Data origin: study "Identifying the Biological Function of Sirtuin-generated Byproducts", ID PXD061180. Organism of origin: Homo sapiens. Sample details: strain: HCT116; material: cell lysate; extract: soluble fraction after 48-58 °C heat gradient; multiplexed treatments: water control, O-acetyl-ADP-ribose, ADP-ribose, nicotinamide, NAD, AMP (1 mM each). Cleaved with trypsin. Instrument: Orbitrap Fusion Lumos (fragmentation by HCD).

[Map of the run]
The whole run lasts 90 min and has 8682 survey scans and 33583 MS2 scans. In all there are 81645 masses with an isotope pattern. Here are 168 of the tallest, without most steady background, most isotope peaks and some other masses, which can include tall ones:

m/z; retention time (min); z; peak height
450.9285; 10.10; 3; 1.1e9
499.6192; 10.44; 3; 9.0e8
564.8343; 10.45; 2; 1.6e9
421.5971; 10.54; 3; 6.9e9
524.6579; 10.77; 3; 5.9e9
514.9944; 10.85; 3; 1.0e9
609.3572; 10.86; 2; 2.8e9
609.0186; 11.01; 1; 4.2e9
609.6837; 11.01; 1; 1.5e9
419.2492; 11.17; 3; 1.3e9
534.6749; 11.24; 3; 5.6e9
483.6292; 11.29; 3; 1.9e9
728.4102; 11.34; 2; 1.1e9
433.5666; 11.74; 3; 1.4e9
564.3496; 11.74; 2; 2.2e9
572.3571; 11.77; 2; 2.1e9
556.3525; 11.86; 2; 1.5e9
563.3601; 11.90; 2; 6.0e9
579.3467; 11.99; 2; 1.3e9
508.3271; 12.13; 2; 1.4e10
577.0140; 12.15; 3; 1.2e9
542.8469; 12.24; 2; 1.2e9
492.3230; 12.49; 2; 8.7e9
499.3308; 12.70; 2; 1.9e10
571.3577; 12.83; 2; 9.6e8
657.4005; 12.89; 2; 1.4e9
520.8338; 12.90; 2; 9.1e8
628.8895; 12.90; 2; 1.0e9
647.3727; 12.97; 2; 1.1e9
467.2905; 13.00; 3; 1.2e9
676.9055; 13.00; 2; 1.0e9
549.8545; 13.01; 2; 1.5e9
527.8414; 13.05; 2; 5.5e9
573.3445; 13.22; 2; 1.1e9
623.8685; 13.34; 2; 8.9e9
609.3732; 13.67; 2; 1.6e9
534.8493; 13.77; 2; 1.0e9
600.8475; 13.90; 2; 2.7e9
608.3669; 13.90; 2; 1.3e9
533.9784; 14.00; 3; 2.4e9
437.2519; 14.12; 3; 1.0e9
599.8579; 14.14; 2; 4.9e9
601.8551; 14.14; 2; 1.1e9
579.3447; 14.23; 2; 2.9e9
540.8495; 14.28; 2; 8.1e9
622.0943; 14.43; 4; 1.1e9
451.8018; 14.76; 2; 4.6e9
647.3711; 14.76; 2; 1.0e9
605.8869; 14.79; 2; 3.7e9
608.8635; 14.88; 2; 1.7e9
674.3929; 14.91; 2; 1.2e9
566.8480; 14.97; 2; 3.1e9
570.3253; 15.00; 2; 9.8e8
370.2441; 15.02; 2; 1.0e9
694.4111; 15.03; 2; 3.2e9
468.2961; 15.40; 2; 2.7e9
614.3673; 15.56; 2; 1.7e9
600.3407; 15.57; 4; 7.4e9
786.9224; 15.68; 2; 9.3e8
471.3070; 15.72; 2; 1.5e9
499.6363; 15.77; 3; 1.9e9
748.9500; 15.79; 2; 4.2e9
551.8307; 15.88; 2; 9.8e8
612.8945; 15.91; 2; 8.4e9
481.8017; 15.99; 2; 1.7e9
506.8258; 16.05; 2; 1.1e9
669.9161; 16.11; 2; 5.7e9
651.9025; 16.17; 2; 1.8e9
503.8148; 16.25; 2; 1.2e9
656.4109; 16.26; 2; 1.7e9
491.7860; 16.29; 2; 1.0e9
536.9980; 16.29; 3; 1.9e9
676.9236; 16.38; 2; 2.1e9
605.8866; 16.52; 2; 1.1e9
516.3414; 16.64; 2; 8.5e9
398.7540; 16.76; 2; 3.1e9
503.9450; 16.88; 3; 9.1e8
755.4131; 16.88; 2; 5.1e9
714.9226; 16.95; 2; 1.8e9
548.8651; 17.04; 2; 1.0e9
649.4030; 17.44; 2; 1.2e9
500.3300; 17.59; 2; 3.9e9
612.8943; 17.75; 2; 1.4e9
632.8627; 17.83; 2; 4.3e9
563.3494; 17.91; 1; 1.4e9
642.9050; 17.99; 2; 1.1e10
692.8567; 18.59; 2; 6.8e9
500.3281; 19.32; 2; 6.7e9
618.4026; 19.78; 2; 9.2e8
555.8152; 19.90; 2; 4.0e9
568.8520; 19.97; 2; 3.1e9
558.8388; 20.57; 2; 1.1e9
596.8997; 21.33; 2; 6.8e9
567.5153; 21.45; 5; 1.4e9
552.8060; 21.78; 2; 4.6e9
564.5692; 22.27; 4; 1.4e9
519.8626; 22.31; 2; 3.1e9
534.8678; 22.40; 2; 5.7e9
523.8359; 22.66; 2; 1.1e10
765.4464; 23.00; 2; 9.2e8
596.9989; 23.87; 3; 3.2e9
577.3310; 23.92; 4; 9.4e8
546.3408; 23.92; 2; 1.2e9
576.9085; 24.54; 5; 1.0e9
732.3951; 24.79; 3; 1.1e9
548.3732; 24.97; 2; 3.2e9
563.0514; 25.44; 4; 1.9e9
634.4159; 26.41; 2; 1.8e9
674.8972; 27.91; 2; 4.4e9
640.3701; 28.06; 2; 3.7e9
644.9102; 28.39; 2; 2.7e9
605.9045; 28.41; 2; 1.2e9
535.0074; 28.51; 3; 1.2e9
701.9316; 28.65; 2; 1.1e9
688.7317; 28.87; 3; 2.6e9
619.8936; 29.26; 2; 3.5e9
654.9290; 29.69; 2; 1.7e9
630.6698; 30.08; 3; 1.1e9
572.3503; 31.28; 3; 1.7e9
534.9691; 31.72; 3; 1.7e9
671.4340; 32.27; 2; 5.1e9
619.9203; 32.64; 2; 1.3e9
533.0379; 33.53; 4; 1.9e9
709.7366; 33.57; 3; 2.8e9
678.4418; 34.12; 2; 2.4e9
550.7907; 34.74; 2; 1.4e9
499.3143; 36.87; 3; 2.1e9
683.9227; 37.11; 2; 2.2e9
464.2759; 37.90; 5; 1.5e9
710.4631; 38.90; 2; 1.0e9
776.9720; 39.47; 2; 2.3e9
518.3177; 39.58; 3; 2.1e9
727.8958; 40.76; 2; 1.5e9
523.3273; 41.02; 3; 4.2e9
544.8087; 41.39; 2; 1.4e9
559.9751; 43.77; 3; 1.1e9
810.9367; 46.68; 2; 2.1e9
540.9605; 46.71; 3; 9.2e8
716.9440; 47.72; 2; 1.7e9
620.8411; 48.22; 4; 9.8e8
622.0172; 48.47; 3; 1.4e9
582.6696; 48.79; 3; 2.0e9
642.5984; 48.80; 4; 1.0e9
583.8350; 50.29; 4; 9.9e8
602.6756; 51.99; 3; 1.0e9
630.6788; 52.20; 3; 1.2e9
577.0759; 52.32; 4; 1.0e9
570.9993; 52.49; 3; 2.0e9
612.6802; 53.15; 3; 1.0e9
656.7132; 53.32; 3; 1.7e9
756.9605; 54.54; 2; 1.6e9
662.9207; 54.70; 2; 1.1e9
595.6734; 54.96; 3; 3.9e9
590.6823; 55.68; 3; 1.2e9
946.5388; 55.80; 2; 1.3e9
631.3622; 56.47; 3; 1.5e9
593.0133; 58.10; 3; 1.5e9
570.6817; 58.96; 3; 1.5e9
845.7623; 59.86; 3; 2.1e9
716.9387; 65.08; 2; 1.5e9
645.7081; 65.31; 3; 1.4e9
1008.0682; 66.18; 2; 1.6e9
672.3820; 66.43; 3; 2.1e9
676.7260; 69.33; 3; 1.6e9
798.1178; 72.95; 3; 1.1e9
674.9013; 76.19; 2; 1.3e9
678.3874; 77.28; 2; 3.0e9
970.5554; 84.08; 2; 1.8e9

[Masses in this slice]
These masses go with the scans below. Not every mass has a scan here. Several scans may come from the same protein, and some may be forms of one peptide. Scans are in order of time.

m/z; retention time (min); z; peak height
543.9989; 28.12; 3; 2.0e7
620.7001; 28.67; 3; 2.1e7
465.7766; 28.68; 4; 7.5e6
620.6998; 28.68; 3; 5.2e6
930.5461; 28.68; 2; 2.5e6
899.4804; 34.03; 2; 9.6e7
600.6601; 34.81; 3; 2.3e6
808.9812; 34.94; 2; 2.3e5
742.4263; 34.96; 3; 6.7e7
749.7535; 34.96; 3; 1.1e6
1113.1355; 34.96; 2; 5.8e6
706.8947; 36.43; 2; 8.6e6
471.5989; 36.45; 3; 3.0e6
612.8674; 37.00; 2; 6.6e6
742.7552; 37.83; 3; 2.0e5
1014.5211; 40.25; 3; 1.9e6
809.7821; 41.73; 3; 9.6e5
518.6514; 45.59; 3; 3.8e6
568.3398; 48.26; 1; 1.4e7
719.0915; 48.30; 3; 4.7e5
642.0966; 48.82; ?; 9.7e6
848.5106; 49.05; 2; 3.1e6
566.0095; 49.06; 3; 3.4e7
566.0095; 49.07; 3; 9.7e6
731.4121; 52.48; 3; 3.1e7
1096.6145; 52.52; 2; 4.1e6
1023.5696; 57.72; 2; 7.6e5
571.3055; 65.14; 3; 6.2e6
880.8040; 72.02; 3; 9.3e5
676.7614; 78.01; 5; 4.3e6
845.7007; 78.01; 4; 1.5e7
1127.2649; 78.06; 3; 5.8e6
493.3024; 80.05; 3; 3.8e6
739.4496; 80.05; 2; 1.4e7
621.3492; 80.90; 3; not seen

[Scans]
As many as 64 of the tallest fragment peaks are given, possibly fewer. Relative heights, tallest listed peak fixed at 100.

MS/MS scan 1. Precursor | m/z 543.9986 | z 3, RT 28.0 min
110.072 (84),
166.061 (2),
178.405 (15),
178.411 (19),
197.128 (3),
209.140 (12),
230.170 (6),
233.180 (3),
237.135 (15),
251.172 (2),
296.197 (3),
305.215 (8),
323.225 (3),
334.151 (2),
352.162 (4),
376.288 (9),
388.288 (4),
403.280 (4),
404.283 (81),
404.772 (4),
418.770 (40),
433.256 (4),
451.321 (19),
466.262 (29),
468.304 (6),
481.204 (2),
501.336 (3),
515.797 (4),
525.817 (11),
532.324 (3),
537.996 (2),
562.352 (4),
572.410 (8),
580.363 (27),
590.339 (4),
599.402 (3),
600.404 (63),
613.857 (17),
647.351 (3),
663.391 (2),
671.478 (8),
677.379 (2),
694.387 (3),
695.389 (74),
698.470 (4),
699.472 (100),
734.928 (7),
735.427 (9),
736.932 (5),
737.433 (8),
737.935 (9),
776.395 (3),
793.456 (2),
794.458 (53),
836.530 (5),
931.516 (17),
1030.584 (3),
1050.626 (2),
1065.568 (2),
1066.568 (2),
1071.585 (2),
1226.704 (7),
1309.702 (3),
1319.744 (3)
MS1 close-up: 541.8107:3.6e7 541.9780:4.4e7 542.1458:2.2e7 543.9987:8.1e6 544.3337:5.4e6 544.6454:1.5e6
Leading candidate: [+304.2071]-VPVVHVDEK[+304.2071]
Confidence: confident
Could also be: none found
Peaks accounted for:
451.321,y1
580.363,y2
695.389,y3
794.458,y4
931.516,y5
466.262,y5 2+
1030.584,y6
515.797,y6 2+
1226.704,y8
613.857,y8 2+
404.283,b1
501.336,b2
600.404,b3
699.472,b4
836.530,b5
418.770,b5 2+
468.304,b6 2+
1050.626,b7
525.817,b7 2+
590.339,b8 2+
562.352,y2-H2O
677.379,y3-H2O
376.288,a1
572.410,a3
671.478,a4
537.996,prec-H2O 3+
197.128,internal-PV
209.140,internal-VH-CO
237.135,internal-VH
296.197,internal-PVV
352.162,internal-HVD
433.256,internal-PVVH
481.204,internal-HVDE
532.324,internal-PVVHV
647.351,internal-PVVHVD
110.072,immonium H
305.215,tag ion

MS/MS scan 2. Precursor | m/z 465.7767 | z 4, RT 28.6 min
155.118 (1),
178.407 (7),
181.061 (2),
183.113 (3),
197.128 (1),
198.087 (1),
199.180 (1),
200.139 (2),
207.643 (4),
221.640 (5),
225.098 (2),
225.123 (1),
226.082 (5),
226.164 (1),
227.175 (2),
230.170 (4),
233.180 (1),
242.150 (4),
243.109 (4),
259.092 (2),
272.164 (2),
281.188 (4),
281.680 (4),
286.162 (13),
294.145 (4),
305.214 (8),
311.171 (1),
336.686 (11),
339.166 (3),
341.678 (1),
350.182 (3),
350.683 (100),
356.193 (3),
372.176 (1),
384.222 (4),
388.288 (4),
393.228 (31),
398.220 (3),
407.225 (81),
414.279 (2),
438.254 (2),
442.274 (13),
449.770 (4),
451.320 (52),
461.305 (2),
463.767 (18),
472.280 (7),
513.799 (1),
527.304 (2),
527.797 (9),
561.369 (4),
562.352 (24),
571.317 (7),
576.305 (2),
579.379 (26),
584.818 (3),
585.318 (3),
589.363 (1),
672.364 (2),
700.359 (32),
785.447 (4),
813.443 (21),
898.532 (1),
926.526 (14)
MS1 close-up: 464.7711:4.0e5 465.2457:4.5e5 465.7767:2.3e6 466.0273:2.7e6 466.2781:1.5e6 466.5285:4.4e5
Leading candidate: [+304.2071]-HEEILQNLQK[+304.2071]
Confidence: confident
Could also be: none found
Peaks accounted for:
451.320,y1
226.164,y1 2+
579.379,y2
442.274,b1
221.640,b1 2+
571.317,b2
286.162,b2 2+
700.359,b3
350.683,b3 2+
813.443,b4
407.225,b4 2+
926.526,b5
463.767,b5 2+
527.797,b6 2+
584.818,b7 2+
561.369,y2-H2O
562.352,y2-NH3
281.680,y2-NH3 2+
341.678,b3-H2O 2+
398.220,b4-H2O 2+
576.305,b7-NH3 2+
414.279,a1
672.364,a3
785.447,a4
898.532,a5
199.180,internal-IL-CO
227.175,internal-IL
242.150,internal-LQ
243.109,internal-QN
259.092,internal-EE
356.193,internal-LQN
372.176,internal-EEI
305.214,tag ion
585.318,b7 2+ iso1

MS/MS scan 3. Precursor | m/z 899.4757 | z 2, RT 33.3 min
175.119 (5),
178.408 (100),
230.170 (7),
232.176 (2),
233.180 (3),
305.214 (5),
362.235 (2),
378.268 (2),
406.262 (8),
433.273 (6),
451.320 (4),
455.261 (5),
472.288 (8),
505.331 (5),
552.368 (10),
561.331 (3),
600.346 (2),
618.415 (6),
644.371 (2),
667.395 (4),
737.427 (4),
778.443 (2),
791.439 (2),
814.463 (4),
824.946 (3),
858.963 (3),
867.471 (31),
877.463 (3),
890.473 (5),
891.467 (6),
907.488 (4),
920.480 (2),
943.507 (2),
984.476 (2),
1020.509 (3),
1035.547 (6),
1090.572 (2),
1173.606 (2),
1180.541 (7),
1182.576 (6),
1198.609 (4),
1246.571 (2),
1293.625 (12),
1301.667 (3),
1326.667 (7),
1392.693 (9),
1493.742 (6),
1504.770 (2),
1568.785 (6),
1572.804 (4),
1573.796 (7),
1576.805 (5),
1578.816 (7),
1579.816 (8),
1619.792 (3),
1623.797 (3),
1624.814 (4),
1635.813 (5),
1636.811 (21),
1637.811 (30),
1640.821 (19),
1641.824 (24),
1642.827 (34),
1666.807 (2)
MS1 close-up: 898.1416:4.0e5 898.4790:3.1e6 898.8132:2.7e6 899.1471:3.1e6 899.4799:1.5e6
Leading candidate: [+304.2071]-TVLC[+57.0215]EQYQPSLR
Confidence: confident
Could also be: none found
Peaks accounted for:
175.119,y1
472.288,y4
600.346,y5
891.467,y7
1020.509,y8
1180.541,y9
1293.625,y10
1392.693,y11
406.262,b1
505.331,b2
618.415,b3
778.443,b4
907.488,b5
1035.547,b6
1198.609,b7
1326.667,b8
455.261,y4-NH3
378.268,a1
890.473,prec-H2O 2+
305.214,tag ion

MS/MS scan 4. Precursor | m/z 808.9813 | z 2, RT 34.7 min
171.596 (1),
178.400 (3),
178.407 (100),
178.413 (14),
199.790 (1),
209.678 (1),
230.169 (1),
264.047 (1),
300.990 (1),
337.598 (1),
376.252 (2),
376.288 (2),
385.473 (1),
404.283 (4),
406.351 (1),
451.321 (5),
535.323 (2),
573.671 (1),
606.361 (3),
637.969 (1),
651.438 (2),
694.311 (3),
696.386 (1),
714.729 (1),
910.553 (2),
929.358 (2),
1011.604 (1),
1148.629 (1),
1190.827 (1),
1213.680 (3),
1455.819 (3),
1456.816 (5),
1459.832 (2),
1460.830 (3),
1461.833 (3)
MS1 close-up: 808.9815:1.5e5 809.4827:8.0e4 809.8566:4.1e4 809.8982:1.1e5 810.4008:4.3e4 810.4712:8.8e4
Leading candidate: [+304.2071]-VMATTSASLK[+304.2071]
Confidence: probable
Could also be: none found
Peaks accounted for:
451.321,y1
651.438,y3
910.553,y6
1011.604,y7
1213.680,y9
404.283,b1
535.323,b2
606.361,b3
1148.629,b9-H2O
376.288,a1

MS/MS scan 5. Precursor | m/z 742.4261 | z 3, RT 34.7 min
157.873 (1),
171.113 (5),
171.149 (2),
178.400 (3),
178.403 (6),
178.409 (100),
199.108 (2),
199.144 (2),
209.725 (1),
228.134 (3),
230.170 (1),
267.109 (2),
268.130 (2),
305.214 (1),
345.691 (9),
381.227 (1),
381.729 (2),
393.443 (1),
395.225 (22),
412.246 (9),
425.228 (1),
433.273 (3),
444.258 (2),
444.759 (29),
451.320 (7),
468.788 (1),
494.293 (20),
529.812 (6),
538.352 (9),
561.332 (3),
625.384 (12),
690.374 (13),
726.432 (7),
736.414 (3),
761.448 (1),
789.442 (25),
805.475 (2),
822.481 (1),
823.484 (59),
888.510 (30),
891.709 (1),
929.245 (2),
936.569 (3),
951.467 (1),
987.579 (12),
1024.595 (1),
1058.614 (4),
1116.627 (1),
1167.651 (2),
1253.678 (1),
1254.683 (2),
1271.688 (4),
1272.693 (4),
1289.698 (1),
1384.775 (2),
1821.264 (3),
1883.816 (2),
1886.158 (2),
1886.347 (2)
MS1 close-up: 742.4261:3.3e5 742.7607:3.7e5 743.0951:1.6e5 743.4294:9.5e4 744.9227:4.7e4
Leading candidate: [+304.2071]-QQEVVVAGSSLPTSSK[+304.2071]
Confidence: confident
Could also be: none found
Peaks accounted for:
451.320,y1
538.352,y2
625.384,y3
726.432,y4
823.484,y5
412.246,y5 2+
936.569,y6
468.788,y6 2+
1167.651,y9
433.273,b1
561.332,b2
690.374,b3
789.442,b4
888.510,b5
987.579,b6
1058.614,b7
1289.698,b10
805.475,y5-H2O
1271.688,b10-H2O
1384.775,b11-H2O
761.448,a4
171.113,internal-VA
171.149,internal-VV-CO
199.108,internal-PT
199.144,internal-VV
228.134,internal-VAG
305.214,tag ion
1272.693,b10-H2O iso1

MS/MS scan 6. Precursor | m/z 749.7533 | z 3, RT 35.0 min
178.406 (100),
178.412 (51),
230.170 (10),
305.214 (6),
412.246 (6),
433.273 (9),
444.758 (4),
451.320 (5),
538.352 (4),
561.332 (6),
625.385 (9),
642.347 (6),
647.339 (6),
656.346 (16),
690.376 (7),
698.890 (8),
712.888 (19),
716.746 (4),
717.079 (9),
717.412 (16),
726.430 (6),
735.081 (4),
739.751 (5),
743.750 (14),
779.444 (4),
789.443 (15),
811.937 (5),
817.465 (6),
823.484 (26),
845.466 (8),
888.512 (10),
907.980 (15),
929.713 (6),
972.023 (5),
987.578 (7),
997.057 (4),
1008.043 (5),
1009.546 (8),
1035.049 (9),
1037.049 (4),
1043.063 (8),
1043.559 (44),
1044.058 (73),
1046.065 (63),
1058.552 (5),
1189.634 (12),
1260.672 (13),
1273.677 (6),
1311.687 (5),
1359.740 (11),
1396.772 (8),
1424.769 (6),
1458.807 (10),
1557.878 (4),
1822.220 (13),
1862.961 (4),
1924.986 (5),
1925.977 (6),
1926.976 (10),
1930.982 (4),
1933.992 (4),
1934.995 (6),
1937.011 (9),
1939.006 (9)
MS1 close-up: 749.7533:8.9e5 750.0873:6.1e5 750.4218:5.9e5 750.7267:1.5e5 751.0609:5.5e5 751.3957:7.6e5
Leading candidate: none found

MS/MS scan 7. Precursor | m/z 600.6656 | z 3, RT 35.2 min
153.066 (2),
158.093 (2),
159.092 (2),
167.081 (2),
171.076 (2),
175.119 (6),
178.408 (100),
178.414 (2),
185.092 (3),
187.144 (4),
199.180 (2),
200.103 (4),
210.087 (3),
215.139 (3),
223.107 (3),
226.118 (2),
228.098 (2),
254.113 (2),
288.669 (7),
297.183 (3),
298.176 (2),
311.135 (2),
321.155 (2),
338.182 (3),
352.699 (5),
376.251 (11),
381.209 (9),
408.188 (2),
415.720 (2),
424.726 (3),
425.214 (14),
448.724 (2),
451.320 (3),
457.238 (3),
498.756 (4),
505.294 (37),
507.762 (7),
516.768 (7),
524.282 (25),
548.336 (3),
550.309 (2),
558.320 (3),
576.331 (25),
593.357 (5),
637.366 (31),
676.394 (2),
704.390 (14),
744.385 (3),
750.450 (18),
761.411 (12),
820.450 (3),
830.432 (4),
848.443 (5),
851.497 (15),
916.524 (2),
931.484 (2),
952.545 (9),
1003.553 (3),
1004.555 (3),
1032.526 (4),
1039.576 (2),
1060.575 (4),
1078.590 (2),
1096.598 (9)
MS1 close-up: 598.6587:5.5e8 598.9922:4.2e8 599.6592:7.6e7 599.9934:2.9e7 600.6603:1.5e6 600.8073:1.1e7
Leading candidate: [+304.2071]-AEAQGSTTLLVSYR
Confidence: confident
Could also be: none found
Peaks accounted for:
175.119,y1
338.182,y2
425.214,y3
524.282,y4
637.366,y5
750.450,y6
851.497,y7
952.545,y8
1039.576,y9
1096.598,y10
376.251,b1
505.294,b2
576.331,b3
704.390,b4
761.411,b5
848.443,b6
158.093,y1-NH3
321.155,y2-NH3
408.188,y3-NH3
1078.590,y10-H2O
558.320,b3-H2O
744.385,b5-NH3
830.432,b6-H2O
931.484,b7-H2O
1032.526,b8-H2O
548.336,a3
676.394,a4
820.450,a6
187.144,internal-TL-CO
200.103,internal-AQ
215.139,internal-TL

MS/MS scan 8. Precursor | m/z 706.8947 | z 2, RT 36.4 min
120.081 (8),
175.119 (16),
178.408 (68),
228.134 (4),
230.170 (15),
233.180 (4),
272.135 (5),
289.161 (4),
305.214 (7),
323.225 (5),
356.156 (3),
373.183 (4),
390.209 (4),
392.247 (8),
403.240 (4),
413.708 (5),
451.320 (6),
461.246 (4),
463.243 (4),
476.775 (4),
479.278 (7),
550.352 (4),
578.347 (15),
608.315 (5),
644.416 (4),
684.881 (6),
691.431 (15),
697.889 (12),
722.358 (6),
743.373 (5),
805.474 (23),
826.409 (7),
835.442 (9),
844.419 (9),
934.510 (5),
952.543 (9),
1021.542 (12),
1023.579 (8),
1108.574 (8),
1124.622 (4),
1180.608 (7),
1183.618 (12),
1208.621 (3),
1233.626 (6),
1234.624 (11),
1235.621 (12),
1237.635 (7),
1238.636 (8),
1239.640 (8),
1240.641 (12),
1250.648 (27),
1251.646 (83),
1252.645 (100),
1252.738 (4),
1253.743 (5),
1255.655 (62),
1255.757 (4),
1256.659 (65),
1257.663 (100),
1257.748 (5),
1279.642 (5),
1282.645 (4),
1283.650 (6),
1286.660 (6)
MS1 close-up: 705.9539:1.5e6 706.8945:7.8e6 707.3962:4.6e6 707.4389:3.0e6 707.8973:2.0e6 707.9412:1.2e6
Leading candidate: [+304.2071]-SSVLNFATNR
Confidence: confident
Could also be: none found
Peaks accounted for:
175.119,y1
289.161,y2
390.209,y3
461.246,y4
608.315,y5
722.358,y6
835.442,y7
934.510,y8
1021.542,y9
392.247,b1
479.278,b2
578.347,b3
691.431,b4
805.474,b5
952.543,b6
1023.579,b7
1124.622,b8
272.135,y2-NH3
373.183,y3-NH3
550.352,a3
697.889,prec-H2O 2+
120.081,immonium F
305.214,tag ion

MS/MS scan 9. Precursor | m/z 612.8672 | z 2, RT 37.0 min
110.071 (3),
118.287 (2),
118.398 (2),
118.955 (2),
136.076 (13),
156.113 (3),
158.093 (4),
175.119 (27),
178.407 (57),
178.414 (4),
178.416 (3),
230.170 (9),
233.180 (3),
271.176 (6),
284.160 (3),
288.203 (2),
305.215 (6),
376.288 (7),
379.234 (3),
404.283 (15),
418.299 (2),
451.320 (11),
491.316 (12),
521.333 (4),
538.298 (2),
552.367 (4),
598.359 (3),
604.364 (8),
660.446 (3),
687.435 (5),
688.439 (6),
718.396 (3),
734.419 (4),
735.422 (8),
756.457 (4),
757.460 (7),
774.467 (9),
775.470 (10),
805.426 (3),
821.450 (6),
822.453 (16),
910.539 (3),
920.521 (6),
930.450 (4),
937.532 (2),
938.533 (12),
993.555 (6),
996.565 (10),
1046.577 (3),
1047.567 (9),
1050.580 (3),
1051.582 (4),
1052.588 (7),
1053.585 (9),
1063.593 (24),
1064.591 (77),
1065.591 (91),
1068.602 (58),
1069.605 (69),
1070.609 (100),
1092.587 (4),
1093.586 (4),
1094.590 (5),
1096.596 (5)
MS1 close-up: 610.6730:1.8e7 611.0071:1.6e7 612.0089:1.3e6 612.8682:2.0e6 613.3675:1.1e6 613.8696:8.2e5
Leading candidate: [+304.2071]-VSPVSYLR
Confidence: confident
Could also be: none found
Peaks accounted for:
175.119,y1
288.203,y2
538.298,y4
734.419,y6
821.450,y7
404.283,b1
491.316,b2
687.435,b4
774.467,b5
937.532,b6
158.093,y1-NH3
271.176,y2-NH3
756.457,b5-H2O
376.288,a1
136.076,immonium Y
305.215,tag ion

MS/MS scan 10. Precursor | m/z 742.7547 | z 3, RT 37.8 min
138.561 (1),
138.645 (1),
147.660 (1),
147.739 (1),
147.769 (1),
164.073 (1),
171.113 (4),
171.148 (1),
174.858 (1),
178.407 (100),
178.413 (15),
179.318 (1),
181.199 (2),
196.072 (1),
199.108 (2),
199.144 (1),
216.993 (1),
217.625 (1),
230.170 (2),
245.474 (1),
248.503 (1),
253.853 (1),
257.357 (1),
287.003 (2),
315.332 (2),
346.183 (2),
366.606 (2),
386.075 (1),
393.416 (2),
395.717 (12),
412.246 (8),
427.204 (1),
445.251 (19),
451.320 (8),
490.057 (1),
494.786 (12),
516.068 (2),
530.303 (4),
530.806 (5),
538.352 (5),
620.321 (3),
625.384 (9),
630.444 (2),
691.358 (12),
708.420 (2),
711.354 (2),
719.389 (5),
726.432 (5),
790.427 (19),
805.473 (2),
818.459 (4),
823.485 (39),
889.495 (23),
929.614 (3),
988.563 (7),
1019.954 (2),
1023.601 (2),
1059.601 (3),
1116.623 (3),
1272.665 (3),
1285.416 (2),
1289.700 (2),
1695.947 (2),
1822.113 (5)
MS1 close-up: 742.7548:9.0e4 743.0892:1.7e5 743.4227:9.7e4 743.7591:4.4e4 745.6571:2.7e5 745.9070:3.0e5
Compared with scan 5, this peptide measures about 0.99 Da heavier. The peaks in common include that scan's y1, y2, y3, y4, y5 and y5 2+. Shifted by that mass: that scan's b3 to 691.358, b4 to 790.427, b5 to 889.495, b6 to 988.563, b7 to 1059.601.
Leading candidate: [+304.2071]-Q[+0.9840]QEVVVAGSSLPTSSK[+304.2071]
Confidence: likely
Could also be: [+304.2071]-QQ[+0.9840]EVVVAGSSLPTSSK[+304.2071] (unlikely)
These differ only in where the modification sits.
Peaks accounted for under the best match:
451.320,y1
538.352,y2
625.384,y3
726.432,y4
823.485,y5
412.246,y5 2+
1023.601,y7
691.358,b3
790.427,b4
889.495,b5
988.563,b6
1059.601,b7
1116.623,b8
708.420,y4-H2O
805.473,y5-H2O
1272.665,b10-H2O

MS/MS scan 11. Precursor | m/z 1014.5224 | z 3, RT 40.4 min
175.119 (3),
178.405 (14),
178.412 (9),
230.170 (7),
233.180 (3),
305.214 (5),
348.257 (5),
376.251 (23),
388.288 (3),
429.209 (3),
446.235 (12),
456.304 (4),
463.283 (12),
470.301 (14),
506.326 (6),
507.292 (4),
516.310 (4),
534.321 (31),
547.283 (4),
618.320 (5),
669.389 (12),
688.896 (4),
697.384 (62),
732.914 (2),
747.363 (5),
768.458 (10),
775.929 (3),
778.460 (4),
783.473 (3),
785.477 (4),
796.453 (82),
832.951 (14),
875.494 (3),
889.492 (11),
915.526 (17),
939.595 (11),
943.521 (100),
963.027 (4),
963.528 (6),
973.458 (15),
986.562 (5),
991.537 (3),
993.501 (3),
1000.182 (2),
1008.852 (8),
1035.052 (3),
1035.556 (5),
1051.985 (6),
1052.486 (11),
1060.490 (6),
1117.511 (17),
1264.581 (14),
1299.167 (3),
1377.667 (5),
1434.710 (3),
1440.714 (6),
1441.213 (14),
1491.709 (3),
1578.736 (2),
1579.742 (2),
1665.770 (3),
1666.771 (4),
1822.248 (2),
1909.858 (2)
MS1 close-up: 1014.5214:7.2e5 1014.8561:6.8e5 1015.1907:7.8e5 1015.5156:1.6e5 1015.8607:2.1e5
Leading candidate: [+304.2071]-AMK[+304.2071]PPGGESSNLFGSPEEATPSSR
Confidence: confident
Could also be: none found
Peaks accounted for:
175.119,y1
446.235,y4
547.283,y5
618.320,y6
747.363,y7
973.458,y9
1060.490,y10
1117.511,y11
1264.581,y12
1377.667,y13
1491.709,y14
1578.736,y15
1665.770,y16
1051.985,y21 2+
376.251,b1
507.292,b2
939.595,b3
470.301,b3 2+
688.896,b8 2+
775.929,b10 2+
832.951,b11 2+
889.492,b12 2+
963.027,b13 2+
991.537,b14 2+
1035.052,b15 2+
429.209,y4-NH3
348.257,a1
1008.852,prec-NH3 3+
305.214,tag ion
963.528,b13 2+ iso1
1035.556,b15 2+ iso1
1052.486,y21 2+ iso1
1579.742,y15 iso1
1666.771,y16 iso1

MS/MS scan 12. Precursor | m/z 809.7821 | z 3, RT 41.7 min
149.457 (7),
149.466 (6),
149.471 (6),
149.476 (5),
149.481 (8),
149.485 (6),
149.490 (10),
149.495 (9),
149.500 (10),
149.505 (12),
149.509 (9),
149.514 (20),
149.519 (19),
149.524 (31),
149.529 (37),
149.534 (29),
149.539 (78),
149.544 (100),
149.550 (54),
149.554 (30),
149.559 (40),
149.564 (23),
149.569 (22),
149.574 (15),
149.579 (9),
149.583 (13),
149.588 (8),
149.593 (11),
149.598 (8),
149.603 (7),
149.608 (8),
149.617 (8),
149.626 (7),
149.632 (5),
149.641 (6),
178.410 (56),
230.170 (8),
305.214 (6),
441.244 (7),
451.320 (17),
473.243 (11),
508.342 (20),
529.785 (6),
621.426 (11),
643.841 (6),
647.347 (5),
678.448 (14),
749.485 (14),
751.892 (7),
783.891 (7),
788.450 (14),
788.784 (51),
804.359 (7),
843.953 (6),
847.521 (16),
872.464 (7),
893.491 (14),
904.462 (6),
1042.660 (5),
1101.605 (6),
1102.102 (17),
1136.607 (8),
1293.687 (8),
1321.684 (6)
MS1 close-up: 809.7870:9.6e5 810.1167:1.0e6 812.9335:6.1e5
Leading candidate: [+304.2071]-NFRPGTENTPM[+15.9949]IAGLGK[+304.2071]
Confidence: probable
Could also be: none found
Peaks accounted for:
451.320,y1
508.342,y2
621.426,y3
678.448,y4
749.485,y5
1321.684,b9
1042.660,y8-CH4SO
1293.687,a9
788.450,prec-CH4SO 3+
305.214,tag ion

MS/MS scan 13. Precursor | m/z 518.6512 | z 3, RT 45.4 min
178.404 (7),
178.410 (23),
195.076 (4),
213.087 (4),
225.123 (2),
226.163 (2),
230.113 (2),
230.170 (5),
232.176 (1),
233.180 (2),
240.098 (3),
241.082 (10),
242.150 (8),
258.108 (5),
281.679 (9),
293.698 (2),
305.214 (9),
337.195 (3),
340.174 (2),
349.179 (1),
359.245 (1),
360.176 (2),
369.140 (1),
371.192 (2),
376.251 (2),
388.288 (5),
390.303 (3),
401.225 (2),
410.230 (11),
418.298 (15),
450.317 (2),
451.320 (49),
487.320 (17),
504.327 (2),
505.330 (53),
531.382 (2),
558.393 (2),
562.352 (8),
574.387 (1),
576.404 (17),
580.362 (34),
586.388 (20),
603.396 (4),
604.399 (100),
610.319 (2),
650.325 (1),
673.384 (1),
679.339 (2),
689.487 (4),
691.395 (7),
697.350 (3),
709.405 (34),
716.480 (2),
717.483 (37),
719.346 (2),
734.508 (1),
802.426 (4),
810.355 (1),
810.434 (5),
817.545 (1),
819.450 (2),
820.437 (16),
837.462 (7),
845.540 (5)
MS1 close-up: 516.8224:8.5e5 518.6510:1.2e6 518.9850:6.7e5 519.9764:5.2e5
Leading candidate: [+304.2071]-ISVLQEEK[+304.2071]
Confidence: possible
Could also be: [+304.2071]-LSVLQEEK[+304.2071] (possible)
Leucine and isoleucine cannot be told apart here.
Peaks accounted for under the best match:
451.320,y1
226.163,y1 2+
580.362,y2
709.405,y3
837.462,y4
418.298,b1
505.330,b2
604.399,b3
717.483,b4
845.540,b5
562.352,y2-H2O
281.679,y2-H2O 2+
691.395,y3-H2O
819.450,y4-H2O
820.437,y4-NH3
410.230,y4-H2O 2+
487.320,b2-H2O
586.388,b3-H2O
390.303,a1
576.404,a3
689.487,a4
817.545,a5
230.113,internal-QE-CO
240.098,internal-QE-H2O
242.150,internal-LQ
258.108,internal-QE
371.192,internal-LQE
305.214,tag ion

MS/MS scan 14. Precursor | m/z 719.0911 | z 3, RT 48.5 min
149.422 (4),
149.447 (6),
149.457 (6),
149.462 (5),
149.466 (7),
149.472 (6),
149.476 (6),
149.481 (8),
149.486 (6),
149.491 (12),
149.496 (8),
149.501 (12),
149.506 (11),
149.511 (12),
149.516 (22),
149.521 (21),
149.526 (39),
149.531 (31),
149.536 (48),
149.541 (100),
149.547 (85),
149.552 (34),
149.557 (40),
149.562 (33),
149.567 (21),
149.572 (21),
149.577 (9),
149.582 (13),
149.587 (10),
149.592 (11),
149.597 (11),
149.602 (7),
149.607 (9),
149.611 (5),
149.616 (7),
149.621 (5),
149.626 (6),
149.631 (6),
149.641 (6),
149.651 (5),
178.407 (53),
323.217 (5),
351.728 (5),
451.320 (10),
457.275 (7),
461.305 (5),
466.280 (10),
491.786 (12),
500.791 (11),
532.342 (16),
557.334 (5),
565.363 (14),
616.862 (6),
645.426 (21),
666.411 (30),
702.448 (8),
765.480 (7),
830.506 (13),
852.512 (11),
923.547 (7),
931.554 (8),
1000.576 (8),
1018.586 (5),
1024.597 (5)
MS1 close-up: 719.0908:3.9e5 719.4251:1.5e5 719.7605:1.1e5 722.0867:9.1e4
Leading candidate: [+304.2071]-GVAIGQTSLTASVTNK[+304.2071]
Confidence: confident
Could also be: none found
Peaks accounted for:
451.320,y1
565.363,y2
666.411,y3
765.480,y4
852.512,y5
923.547,y6
1024.597,y7
461.305,b2
532.342,b3
645.426,b4
702.448,b5
830.506,b6
931.554,b7
1018.586,b8
1000.576,b8-H2O

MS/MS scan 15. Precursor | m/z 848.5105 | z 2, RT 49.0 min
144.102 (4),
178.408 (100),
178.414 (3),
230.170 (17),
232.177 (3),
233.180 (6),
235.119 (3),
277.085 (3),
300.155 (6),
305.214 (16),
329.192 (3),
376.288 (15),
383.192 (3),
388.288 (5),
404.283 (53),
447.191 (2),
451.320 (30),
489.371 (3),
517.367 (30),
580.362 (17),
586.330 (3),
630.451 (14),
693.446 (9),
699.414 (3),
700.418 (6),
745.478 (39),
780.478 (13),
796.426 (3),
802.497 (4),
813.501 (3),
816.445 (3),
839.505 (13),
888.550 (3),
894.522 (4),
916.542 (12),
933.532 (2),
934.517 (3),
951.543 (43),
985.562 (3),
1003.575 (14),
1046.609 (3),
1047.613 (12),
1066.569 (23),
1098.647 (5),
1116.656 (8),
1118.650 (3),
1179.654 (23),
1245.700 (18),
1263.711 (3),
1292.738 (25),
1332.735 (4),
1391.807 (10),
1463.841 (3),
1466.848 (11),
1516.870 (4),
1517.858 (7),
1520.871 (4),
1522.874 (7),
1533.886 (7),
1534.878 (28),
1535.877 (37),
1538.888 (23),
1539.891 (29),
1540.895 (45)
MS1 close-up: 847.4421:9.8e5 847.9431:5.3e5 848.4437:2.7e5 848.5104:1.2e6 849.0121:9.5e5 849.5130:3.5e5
Leading candidate: [+304.2071]-VILDGNSLEK[+304.2071]
Confidence: confident
Could also be: none found
Peaks accounted for:
451.320,y1
580.362,y2
693.446,y3
780.478,y4
894.522,y5
951.543,y6
1066.569,y7
1179.654,y8
1292.738,y9
404.283,b1
517.367,b2
630.451,b3
745.478,b4
802.497,b5
916.542,b6
1003.575,b7
1116.656,b8
1245.700,b9
933.532,y6-H2O
934.517,y6-NH3
985.562,b7-H2O
1098.647,b8-H2O
376.288,a1
489.371,a2
888.550,a6
839.505,prec-H2O 2+
305.214,tag ion

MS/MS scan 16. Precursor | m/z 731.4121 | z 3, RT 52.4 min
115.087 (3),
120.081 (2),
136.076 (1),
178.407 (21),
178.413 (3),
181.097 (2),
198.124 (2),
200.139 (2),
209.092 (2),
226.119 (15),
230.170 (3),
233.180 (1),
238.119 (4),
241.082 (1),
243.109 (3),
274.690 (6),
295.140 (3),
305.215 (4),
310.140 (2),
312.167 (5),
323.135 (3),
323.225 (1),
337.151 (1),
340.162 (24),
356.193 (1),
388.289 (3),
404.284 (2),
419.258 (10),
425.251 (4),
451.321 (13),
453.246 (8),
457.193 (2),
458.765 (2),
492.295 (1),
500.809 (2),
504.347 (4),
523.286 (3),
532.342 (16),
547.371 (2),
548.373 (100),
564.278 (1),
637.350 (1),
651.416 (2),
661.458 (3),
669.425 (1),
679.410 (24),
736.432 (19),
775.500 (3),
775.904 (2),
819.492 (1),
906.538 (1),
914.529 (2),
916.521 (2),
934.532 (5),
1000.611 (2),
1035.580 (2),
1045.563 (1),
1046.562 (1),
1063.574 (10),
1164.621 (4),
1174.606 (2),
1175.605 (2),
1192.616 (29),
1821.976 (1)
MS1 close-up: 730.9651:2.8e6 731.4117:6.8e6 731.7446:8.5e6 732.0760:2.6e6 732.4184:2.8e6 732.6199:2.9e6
Leading candidate: [+304.2071]-NIFGPTEEPQNIPK[+304.2071]
Confidence: confident
Could also be: none found
Peaks accounted for:
451.321,y1
548.373,y2
274.690,y2 2+
661.458,y3
775.500,y4
1000.611,y6
500.809,y6 2+
419.258,b1
532.342,b2
679.410,b3
736.432,b4
934.532,b6
1063.574,b7
1192.616,b8
492.295,y6-NH3 2+
916.521,b6-H2O
1045.563,b7-H2O
1174.606,b8-H2O
504.347,a2
651.416,a3
906.538,a6
1035.580,a7
1164.621,a8
198.124,internal-PQ-CO
226.119,internal-PQ
243.109,internal-QN
340.162,internal-PQN
356.193,internal-QNI
453.246,internal-PQNI
457.193,internal-PTEE
120.081,immonium F
305.215,tag ion
1046.562,b7-H2O iso1
1175.605,b8-H2O iso1

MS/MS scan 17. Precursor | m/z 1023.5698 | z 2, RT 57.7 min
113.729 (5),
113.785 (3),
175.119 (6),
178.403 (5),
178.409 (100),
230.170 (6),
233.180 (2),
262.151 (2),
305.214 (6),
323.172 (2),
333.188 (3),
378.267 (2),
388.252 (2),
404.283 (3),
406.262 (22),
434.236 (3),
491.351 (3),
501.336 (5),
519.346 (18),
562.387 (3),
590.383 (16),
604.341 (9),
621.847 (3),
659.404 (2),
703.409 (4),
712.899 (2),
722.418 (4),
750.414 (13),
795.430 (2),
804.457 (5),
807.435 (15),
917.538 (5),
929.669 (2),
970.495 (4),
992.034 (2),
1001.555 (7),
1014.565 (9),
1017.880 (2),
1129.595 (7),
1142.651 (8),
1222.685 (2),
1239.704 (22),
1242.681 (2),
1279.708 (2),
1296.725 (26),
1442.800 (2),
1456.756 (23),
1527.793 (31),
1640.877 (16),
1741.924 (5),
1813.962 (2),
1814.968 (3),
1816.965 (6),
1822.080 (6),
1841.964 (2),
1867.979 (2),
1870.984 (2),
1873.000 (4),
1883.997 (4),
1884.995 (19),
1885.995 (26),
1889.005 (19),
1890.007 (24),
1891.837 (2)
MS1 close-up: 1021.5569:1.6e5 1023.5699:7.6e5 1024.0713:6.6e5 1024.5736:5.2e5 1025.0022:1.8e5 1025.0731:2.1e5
Leading candidate: [+304.2071]-TIAC[+57.0215]GPPQLTVGLTASR
Confidence: confident
Could also be: none found
Peaks accounted for:
175.119,y1
262.151,y2
333.188,y3
434.236,y4
604.341,y6
703.409,y7
804.457,y8
917.538,y9
1142.651,y11
1239.704,y12
1296.725,y13
1456.756,y14
1527.793,y15
1640.877,y16
406.262,b1
519.346,b2
590.383,b3
750.414,b4
807.435,b5
1129.595,b8
1242.681,b9
1442.800,b11
1222.685,y12-NH3
1279.708,y13-NH3
501.336,b2-H2O
378.267,a1
491.351,a2
562.387,a3
722.418,a4
1014.565,prec-H2O 2+
323.172,internal-PPQ
305.214,tag ion

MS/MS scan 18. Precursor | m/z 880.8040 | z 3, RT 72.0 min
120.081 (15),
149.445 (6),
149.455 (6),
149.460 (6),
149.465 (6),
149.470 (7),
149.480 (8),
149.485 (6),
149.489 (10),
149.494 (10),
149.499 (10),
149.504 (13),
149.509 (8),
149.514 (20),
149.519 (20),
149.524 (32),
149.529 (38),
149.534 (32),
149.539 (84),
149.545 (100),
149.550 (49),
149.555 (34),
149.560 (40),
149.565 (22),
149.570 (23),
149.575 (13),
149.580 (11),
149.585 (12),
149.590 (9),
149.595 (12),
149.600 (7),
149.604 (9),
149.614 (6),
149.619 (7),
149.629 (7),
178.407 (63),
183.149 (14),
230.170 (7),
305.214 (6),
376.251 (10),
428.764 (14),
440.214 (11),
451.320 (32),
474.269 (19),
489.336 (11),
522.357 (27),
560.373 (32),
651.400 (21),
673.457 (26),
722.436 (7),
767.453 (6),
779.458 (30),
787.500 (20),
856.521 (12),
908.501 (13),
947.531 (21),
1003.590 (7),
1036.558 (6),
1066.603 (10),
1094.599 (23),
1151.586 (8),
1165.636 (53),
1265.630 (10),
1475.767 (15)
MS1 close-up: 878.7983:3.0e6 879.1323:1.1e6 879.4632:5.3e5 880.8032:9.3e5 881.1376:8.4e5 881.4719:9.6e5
Leading candidate: [+304.2071]-ALALNC[+57.0215]FAPINDQEGAEAK[+304.2071]
Confidence: confident
Could also be: none found
Peaks accounted for:
451.320,y1
522.357,y2
651.400,y3
722.436,y4
779.458,y5
908.501,y6
1036.558,y7
1151.586,y8
1265.630,y9
1475.767,y11
376.251,b1
489.336,b2
560.373,b3
673.457,b4
787.500,b5
947.531,b6
1094.599,b7
1165.636,b8
1066.603,a7
440.214,internal-PIND
120.081,immonium F
305.214,tag ion

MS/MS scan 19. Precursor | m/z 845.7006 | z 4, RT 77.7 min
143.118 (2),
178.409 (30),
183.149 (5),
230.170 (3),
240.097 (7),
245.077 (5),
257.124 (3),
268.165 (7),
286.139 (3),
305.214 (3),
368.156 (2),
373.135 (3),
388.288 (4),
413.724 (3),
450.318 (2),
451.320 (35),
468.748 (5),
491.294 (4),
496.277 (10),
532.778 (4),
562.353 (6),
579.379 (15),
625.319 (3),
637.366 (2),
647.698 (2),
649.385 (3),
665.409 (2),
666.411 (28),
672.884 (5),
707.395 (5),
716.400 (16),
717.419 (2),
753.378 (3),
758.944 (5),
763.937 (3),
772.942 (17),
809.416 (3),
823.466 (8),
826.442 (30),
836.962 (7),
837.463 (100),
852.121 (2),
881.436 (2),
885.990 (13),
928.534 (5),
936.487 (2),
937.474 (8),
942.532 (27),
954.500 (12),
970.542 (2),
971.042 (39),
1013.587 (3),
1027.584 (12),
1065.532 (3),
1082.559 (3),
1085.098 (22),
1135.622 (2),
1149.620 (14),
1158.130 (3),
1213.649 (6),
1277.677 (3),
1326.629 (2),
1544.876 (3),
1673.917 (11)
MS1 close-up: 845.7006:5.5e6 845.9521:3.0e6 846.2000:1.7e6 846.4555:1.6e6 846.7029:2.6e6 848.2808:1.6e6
Leading candidate: [+304.2071]-WLSTRPEVASIEPLGLDEQQC[+57.0215]SQK[+304.2071]
Confidence: confident
Could also be: none found
Peaks accounted for:
451.320,y1
579.379,y2
666.411,y3
826.442,y4
413.724,y4 2+
954.500,y5
1082.559,y6
1326.629,y8
491.294,b1
637.366,b8 2+
672.884,b9 2+
716.400,b10 2+
1544.876,b11
772.942,b11 2+
1673.917,b12
837.463,b12 2+
885.990,b13 2+
942.532,b14 2+
971.042,b15 2+
1027.584,b16 2+
1085.098,b17 2+
1149.620,b18 2+
1213.649,b19 2+
1277.677,b20 2+
562.353,y2-NH3
649.385,y3-NH3
809.416,y4-NH3
936.487,y5-H2O
937.474,y5-NH3
468.748,y5-H2O 2+
1065.532,y6-NH3
532.778,y6-H2O 2+
707.395,b10-H2O 2+
763.937,b11-H2O 2+
245.077,internal-DE
257.124,internal-QQ
268.165,internal-PLG
286.139,internal-GLD
373.135,internal-DEQ
496.277,internal-PLGLD
625.319,internal-PLGLDE
305.214,tag ion

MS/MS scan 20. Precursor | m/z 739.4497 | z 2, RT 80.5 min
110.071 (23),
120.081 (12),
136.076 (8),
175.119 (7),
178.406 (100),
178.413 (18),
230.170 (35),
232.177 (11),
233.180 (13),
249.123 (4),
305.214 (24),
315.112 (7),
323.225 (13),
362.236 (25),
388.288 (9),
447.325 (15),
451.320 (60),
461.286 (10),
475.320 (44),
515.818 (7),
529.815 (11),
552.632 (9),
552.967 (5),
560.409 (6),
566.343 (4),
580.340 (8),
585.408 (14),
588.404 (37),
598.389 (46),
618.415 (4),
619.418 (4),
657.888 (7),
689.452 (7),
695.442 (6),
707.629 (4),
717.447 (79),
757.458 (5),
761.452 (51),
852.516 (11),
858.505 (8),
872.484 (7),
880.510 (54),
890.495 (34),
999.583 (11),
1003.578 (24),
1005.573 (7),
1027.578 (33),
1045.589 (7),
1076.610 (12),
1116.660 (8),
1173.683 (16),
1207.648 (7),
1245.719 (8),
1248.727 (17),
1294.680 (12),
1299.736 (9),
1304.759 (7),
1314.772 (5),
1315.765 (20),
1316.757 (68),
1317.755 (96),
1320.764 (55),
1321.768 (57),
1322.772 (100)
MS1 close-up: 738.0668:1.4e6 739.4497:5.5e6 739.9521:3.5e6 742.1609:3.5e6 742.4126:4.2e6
Leading candidate: [+304.2071]-GLLEYFK[+304.2071]
Confidence: confident
Could also be: none found
Peaks accounted for:
451.320,y1
598.389,y2
761.452,y3
890.495,y4
1003.578,y5
1116.660,y6
362.236,b1
475.320,b2
588.404,b3
717.447,b4
880.510,b5
1027.578,b6
872.484,y4-H2O
447.325,a2
560.409,a3
689.452,a4
852.516,a5
999.583,a6
120.081,immonium F
136.076,immonium Y
305.214,tag ion

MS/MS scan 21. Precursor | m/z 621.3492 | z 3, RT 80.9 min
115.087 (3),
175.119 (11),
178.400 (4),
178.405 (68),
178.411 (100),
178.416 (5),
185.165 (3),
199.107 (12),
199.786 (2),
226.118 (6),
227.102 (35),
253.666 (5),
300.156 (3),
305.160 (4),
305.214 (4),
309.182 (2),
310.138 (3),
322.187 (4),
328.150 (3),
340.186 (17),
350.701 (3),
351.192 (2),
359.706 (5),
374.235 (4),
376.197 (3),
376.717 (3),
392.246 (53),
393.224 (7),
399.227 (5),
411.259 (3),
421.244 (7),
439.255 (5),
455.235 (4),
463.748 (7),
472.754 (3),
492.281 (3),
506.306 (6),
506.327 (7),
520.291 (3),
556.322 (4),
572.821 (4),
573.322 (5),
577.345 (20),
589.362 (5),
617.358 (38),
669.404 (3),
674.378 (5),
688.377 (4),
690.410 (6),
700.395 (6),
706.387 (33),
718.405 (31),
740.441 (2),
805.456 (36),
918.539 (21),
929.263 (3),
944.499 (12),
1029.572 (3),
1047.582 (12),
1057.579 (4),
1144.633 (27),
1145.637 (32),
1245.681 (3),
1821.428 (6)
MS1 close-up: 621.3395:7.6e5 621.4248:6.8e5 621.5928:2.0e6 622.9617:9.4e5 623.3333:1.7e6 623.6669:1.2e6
Leading candidate: [+304.2071]-SPQTPELVEALAFR
Confidence: confident
Could also be: none found
Peaks accounted for:
175.119,y1
322.187,y2
393.224,y3
506.306,y4
577.345,y5
706.387,y6
805.456,y7
918.539,y8
1047.582,y9
1144.633,y10
572.821,y10 2+
1245.681,y11
392.246,b1
617.358,b3
718.405,b4
944.499,b6
1057.579,b7
305.160,y2-NH3
376.197,y3-NH3
688.377,y6-H2O
1029.572,y9-H2O
700.395,b4-H2O
589.362,a3
690.410,a4
199.107,internal-TP
226.118,internal-PQ
227.102,internal-PE
300.156,internal-VEA
310.138,internal-TPE-H2O
328.150,internal-TPE
340.186,internal-PEL
439.255,internal-PELV
305.214,tag ion
573.322,y10 2+ iso1
1145.637,y10 iso1

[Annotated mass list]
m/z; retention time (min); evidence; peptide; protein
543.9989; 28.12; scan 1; [+304.2071]-VPVVHVDEK[+304.2071]; NUP210
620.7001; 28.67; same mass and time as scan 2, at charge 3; [+304.2071]-HEEILQNLQK[+304.2071]; CLIP1
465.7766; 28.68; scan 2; [+304.2071]-HEEILQNLQK[+304.2071]; CLIP1
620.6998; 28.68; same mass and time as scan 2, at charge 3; [+304.2071]-HEEILQNLQK[+304.2071]; CLIP1
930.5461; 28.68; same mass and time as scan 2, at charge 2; [+304.2071]-HEEILQNLQK[+304.2071]; CLIP1
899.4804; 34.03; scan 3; [+304.2071]-TVLC[+57.0215]EQYQPSLR; GET4
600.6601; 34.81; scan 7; [+304.2071]-AEAQGSTTLLVSYR; NUP210
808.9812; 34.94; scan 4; [+304.2071]-VMATTSASLK[+304.2071]; CLIP1
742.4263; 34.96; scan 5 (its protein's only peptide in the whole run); [+304.2071]-QQEVVVAGSSLPTSSK[+304.2071]; ACBD3 (rests on one peptide)
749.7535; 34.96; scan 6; unassigned; -
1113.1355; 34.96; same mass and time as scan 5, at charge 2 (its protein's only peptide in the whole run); [+304.2071]-QQEVVVAGSSLPTSSK[+304.2071]; ACBD3 (rests on one peptide)
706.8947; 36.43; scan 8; [+304.2071]-SSVLNFATNR; NUP210
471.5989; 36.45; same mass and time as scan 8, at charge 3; [+304.2071]-SSVLNFATNR; NUP210
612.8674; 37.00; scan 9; [+304.2071]-VSPVSYLR; NUP210
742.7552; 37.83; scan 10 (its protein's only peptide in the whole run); [+304.2071]-Q[+0.9840]QEVVVAGSSLPTSSK[+304.2071] (site uncertain); ACBD3 (rests on one peptide)
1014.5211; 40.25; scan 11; [+304.2071]-AMK[+304.2071]PPGGESSNLFGSPEEATPSSR; JPT2
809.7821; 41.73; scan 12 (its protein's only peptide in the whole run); [+304.2071]-NFRPGTENTPM[+15.9949]IAGLGK[+304.2071]; SCLY (rests on one peptide)
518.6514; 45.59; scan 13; [+304.2071]-ISVLQEEK[+304.2071] (I or L uncertain); KANK1 (or a close relative)
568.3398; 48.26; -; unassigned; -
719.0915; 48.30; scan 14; [+304.2071]-GVAIGQTSLTASVTNK[+304.2071]; NUP210
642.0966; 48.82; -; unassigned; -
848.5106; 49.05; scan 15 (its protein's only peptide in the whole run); [+304.2071]-VILDGNSLEK[+304.2071]; PTGR2 (rests on one peptide)
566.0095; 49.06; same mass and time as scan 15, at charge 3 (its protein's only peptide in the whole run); [+304.2071]-VILDGNSLEK[+304.2071]; PTGR2 (rests on one peptide)
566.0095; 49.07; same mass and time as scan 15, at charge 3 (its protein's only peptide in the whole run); [+304.2071]-VILDGNSLEK[+304.2071]; PTGR2 (rests on one peptide)
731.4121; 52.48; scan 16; [+304.2071]-NIFGPTEEPQNIPK[+304.2071]; JPT2
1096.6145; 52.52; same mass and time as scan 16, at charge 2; [+304.2071]-NIFGPTEEPQNIPK[+304.2071]; JPT2
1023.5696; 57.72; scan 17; [+304.2071]-TIAC[+57.0215]GPPQLTVGLTASR; KANK1
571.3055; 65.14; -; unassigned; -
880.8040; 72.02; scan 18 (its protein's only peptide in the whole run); [+304.2071]-ALALNC[+57.0215]FAPINDQEGAEAK[+304.2071]; UHRF1 (rests on one peptide)
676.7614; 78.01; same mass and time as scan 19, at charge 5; [+304.2071]-WLSTRPEVASIEPLGLDEQQC[+57.0215]SQK[+304.2071]; NUP210
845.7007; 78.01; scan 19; [+304.2071]-WLSTRPEVASIEPLGLDEQQC[+57.0215]SQK[+304.2071]; NUP210
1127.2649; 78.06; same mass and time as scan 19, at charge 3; [+304.2071]-WLSTRPEVASIEPLGLDEQQC[+57.0215]SQK[+304.2071]; NUP210
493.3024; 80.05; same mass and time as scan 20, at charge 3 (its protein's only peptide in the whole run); [+304.2071]-GLLEYFK[+304.2071]; ATL3 (rests on one peptide)
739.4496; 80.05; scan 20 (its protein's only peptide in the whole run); [+304.2071]-GLLEYFK[+304.2071]; ATL3 (rests on one peptide)
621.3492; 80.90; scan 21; [+304.2071]-SPQTPELVEALAFR; FAM120A

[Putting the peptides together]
- Scans 1, 7, 8, 9, 14 and 19: 6 peptides of Nuclear pore membrane glycoprotein 210 (NUP210, Q8TEM1). These scans cover residues 56-79, 612-625, 1048-1063, 1329-1337, 1371-1378 and 1420-1429 of its 1887 residues.
- Scans 2 and 4: 2 peptides of CAP-Gly domain-containing linker protein 1 (CLIP1, P30622). These scans cover residues 299-308 and 1040-1049 of its 1438 residues.
- Scans 11 and 16: 2 peptides of Jupiter microtubule associated homolog 2 (JPT2, Q9H910). These scans cover residues 16-39 and 46-59 of its 190 residues.
- Scans 13 and 17: 2 peptides of KN motif and ankyrin repeat domain-containing protein 1 (KANK1, Q14678). These scans cover residues 291-298 and 778-794 of its 1352 residues. 1 of the peptides could also come from a close relative.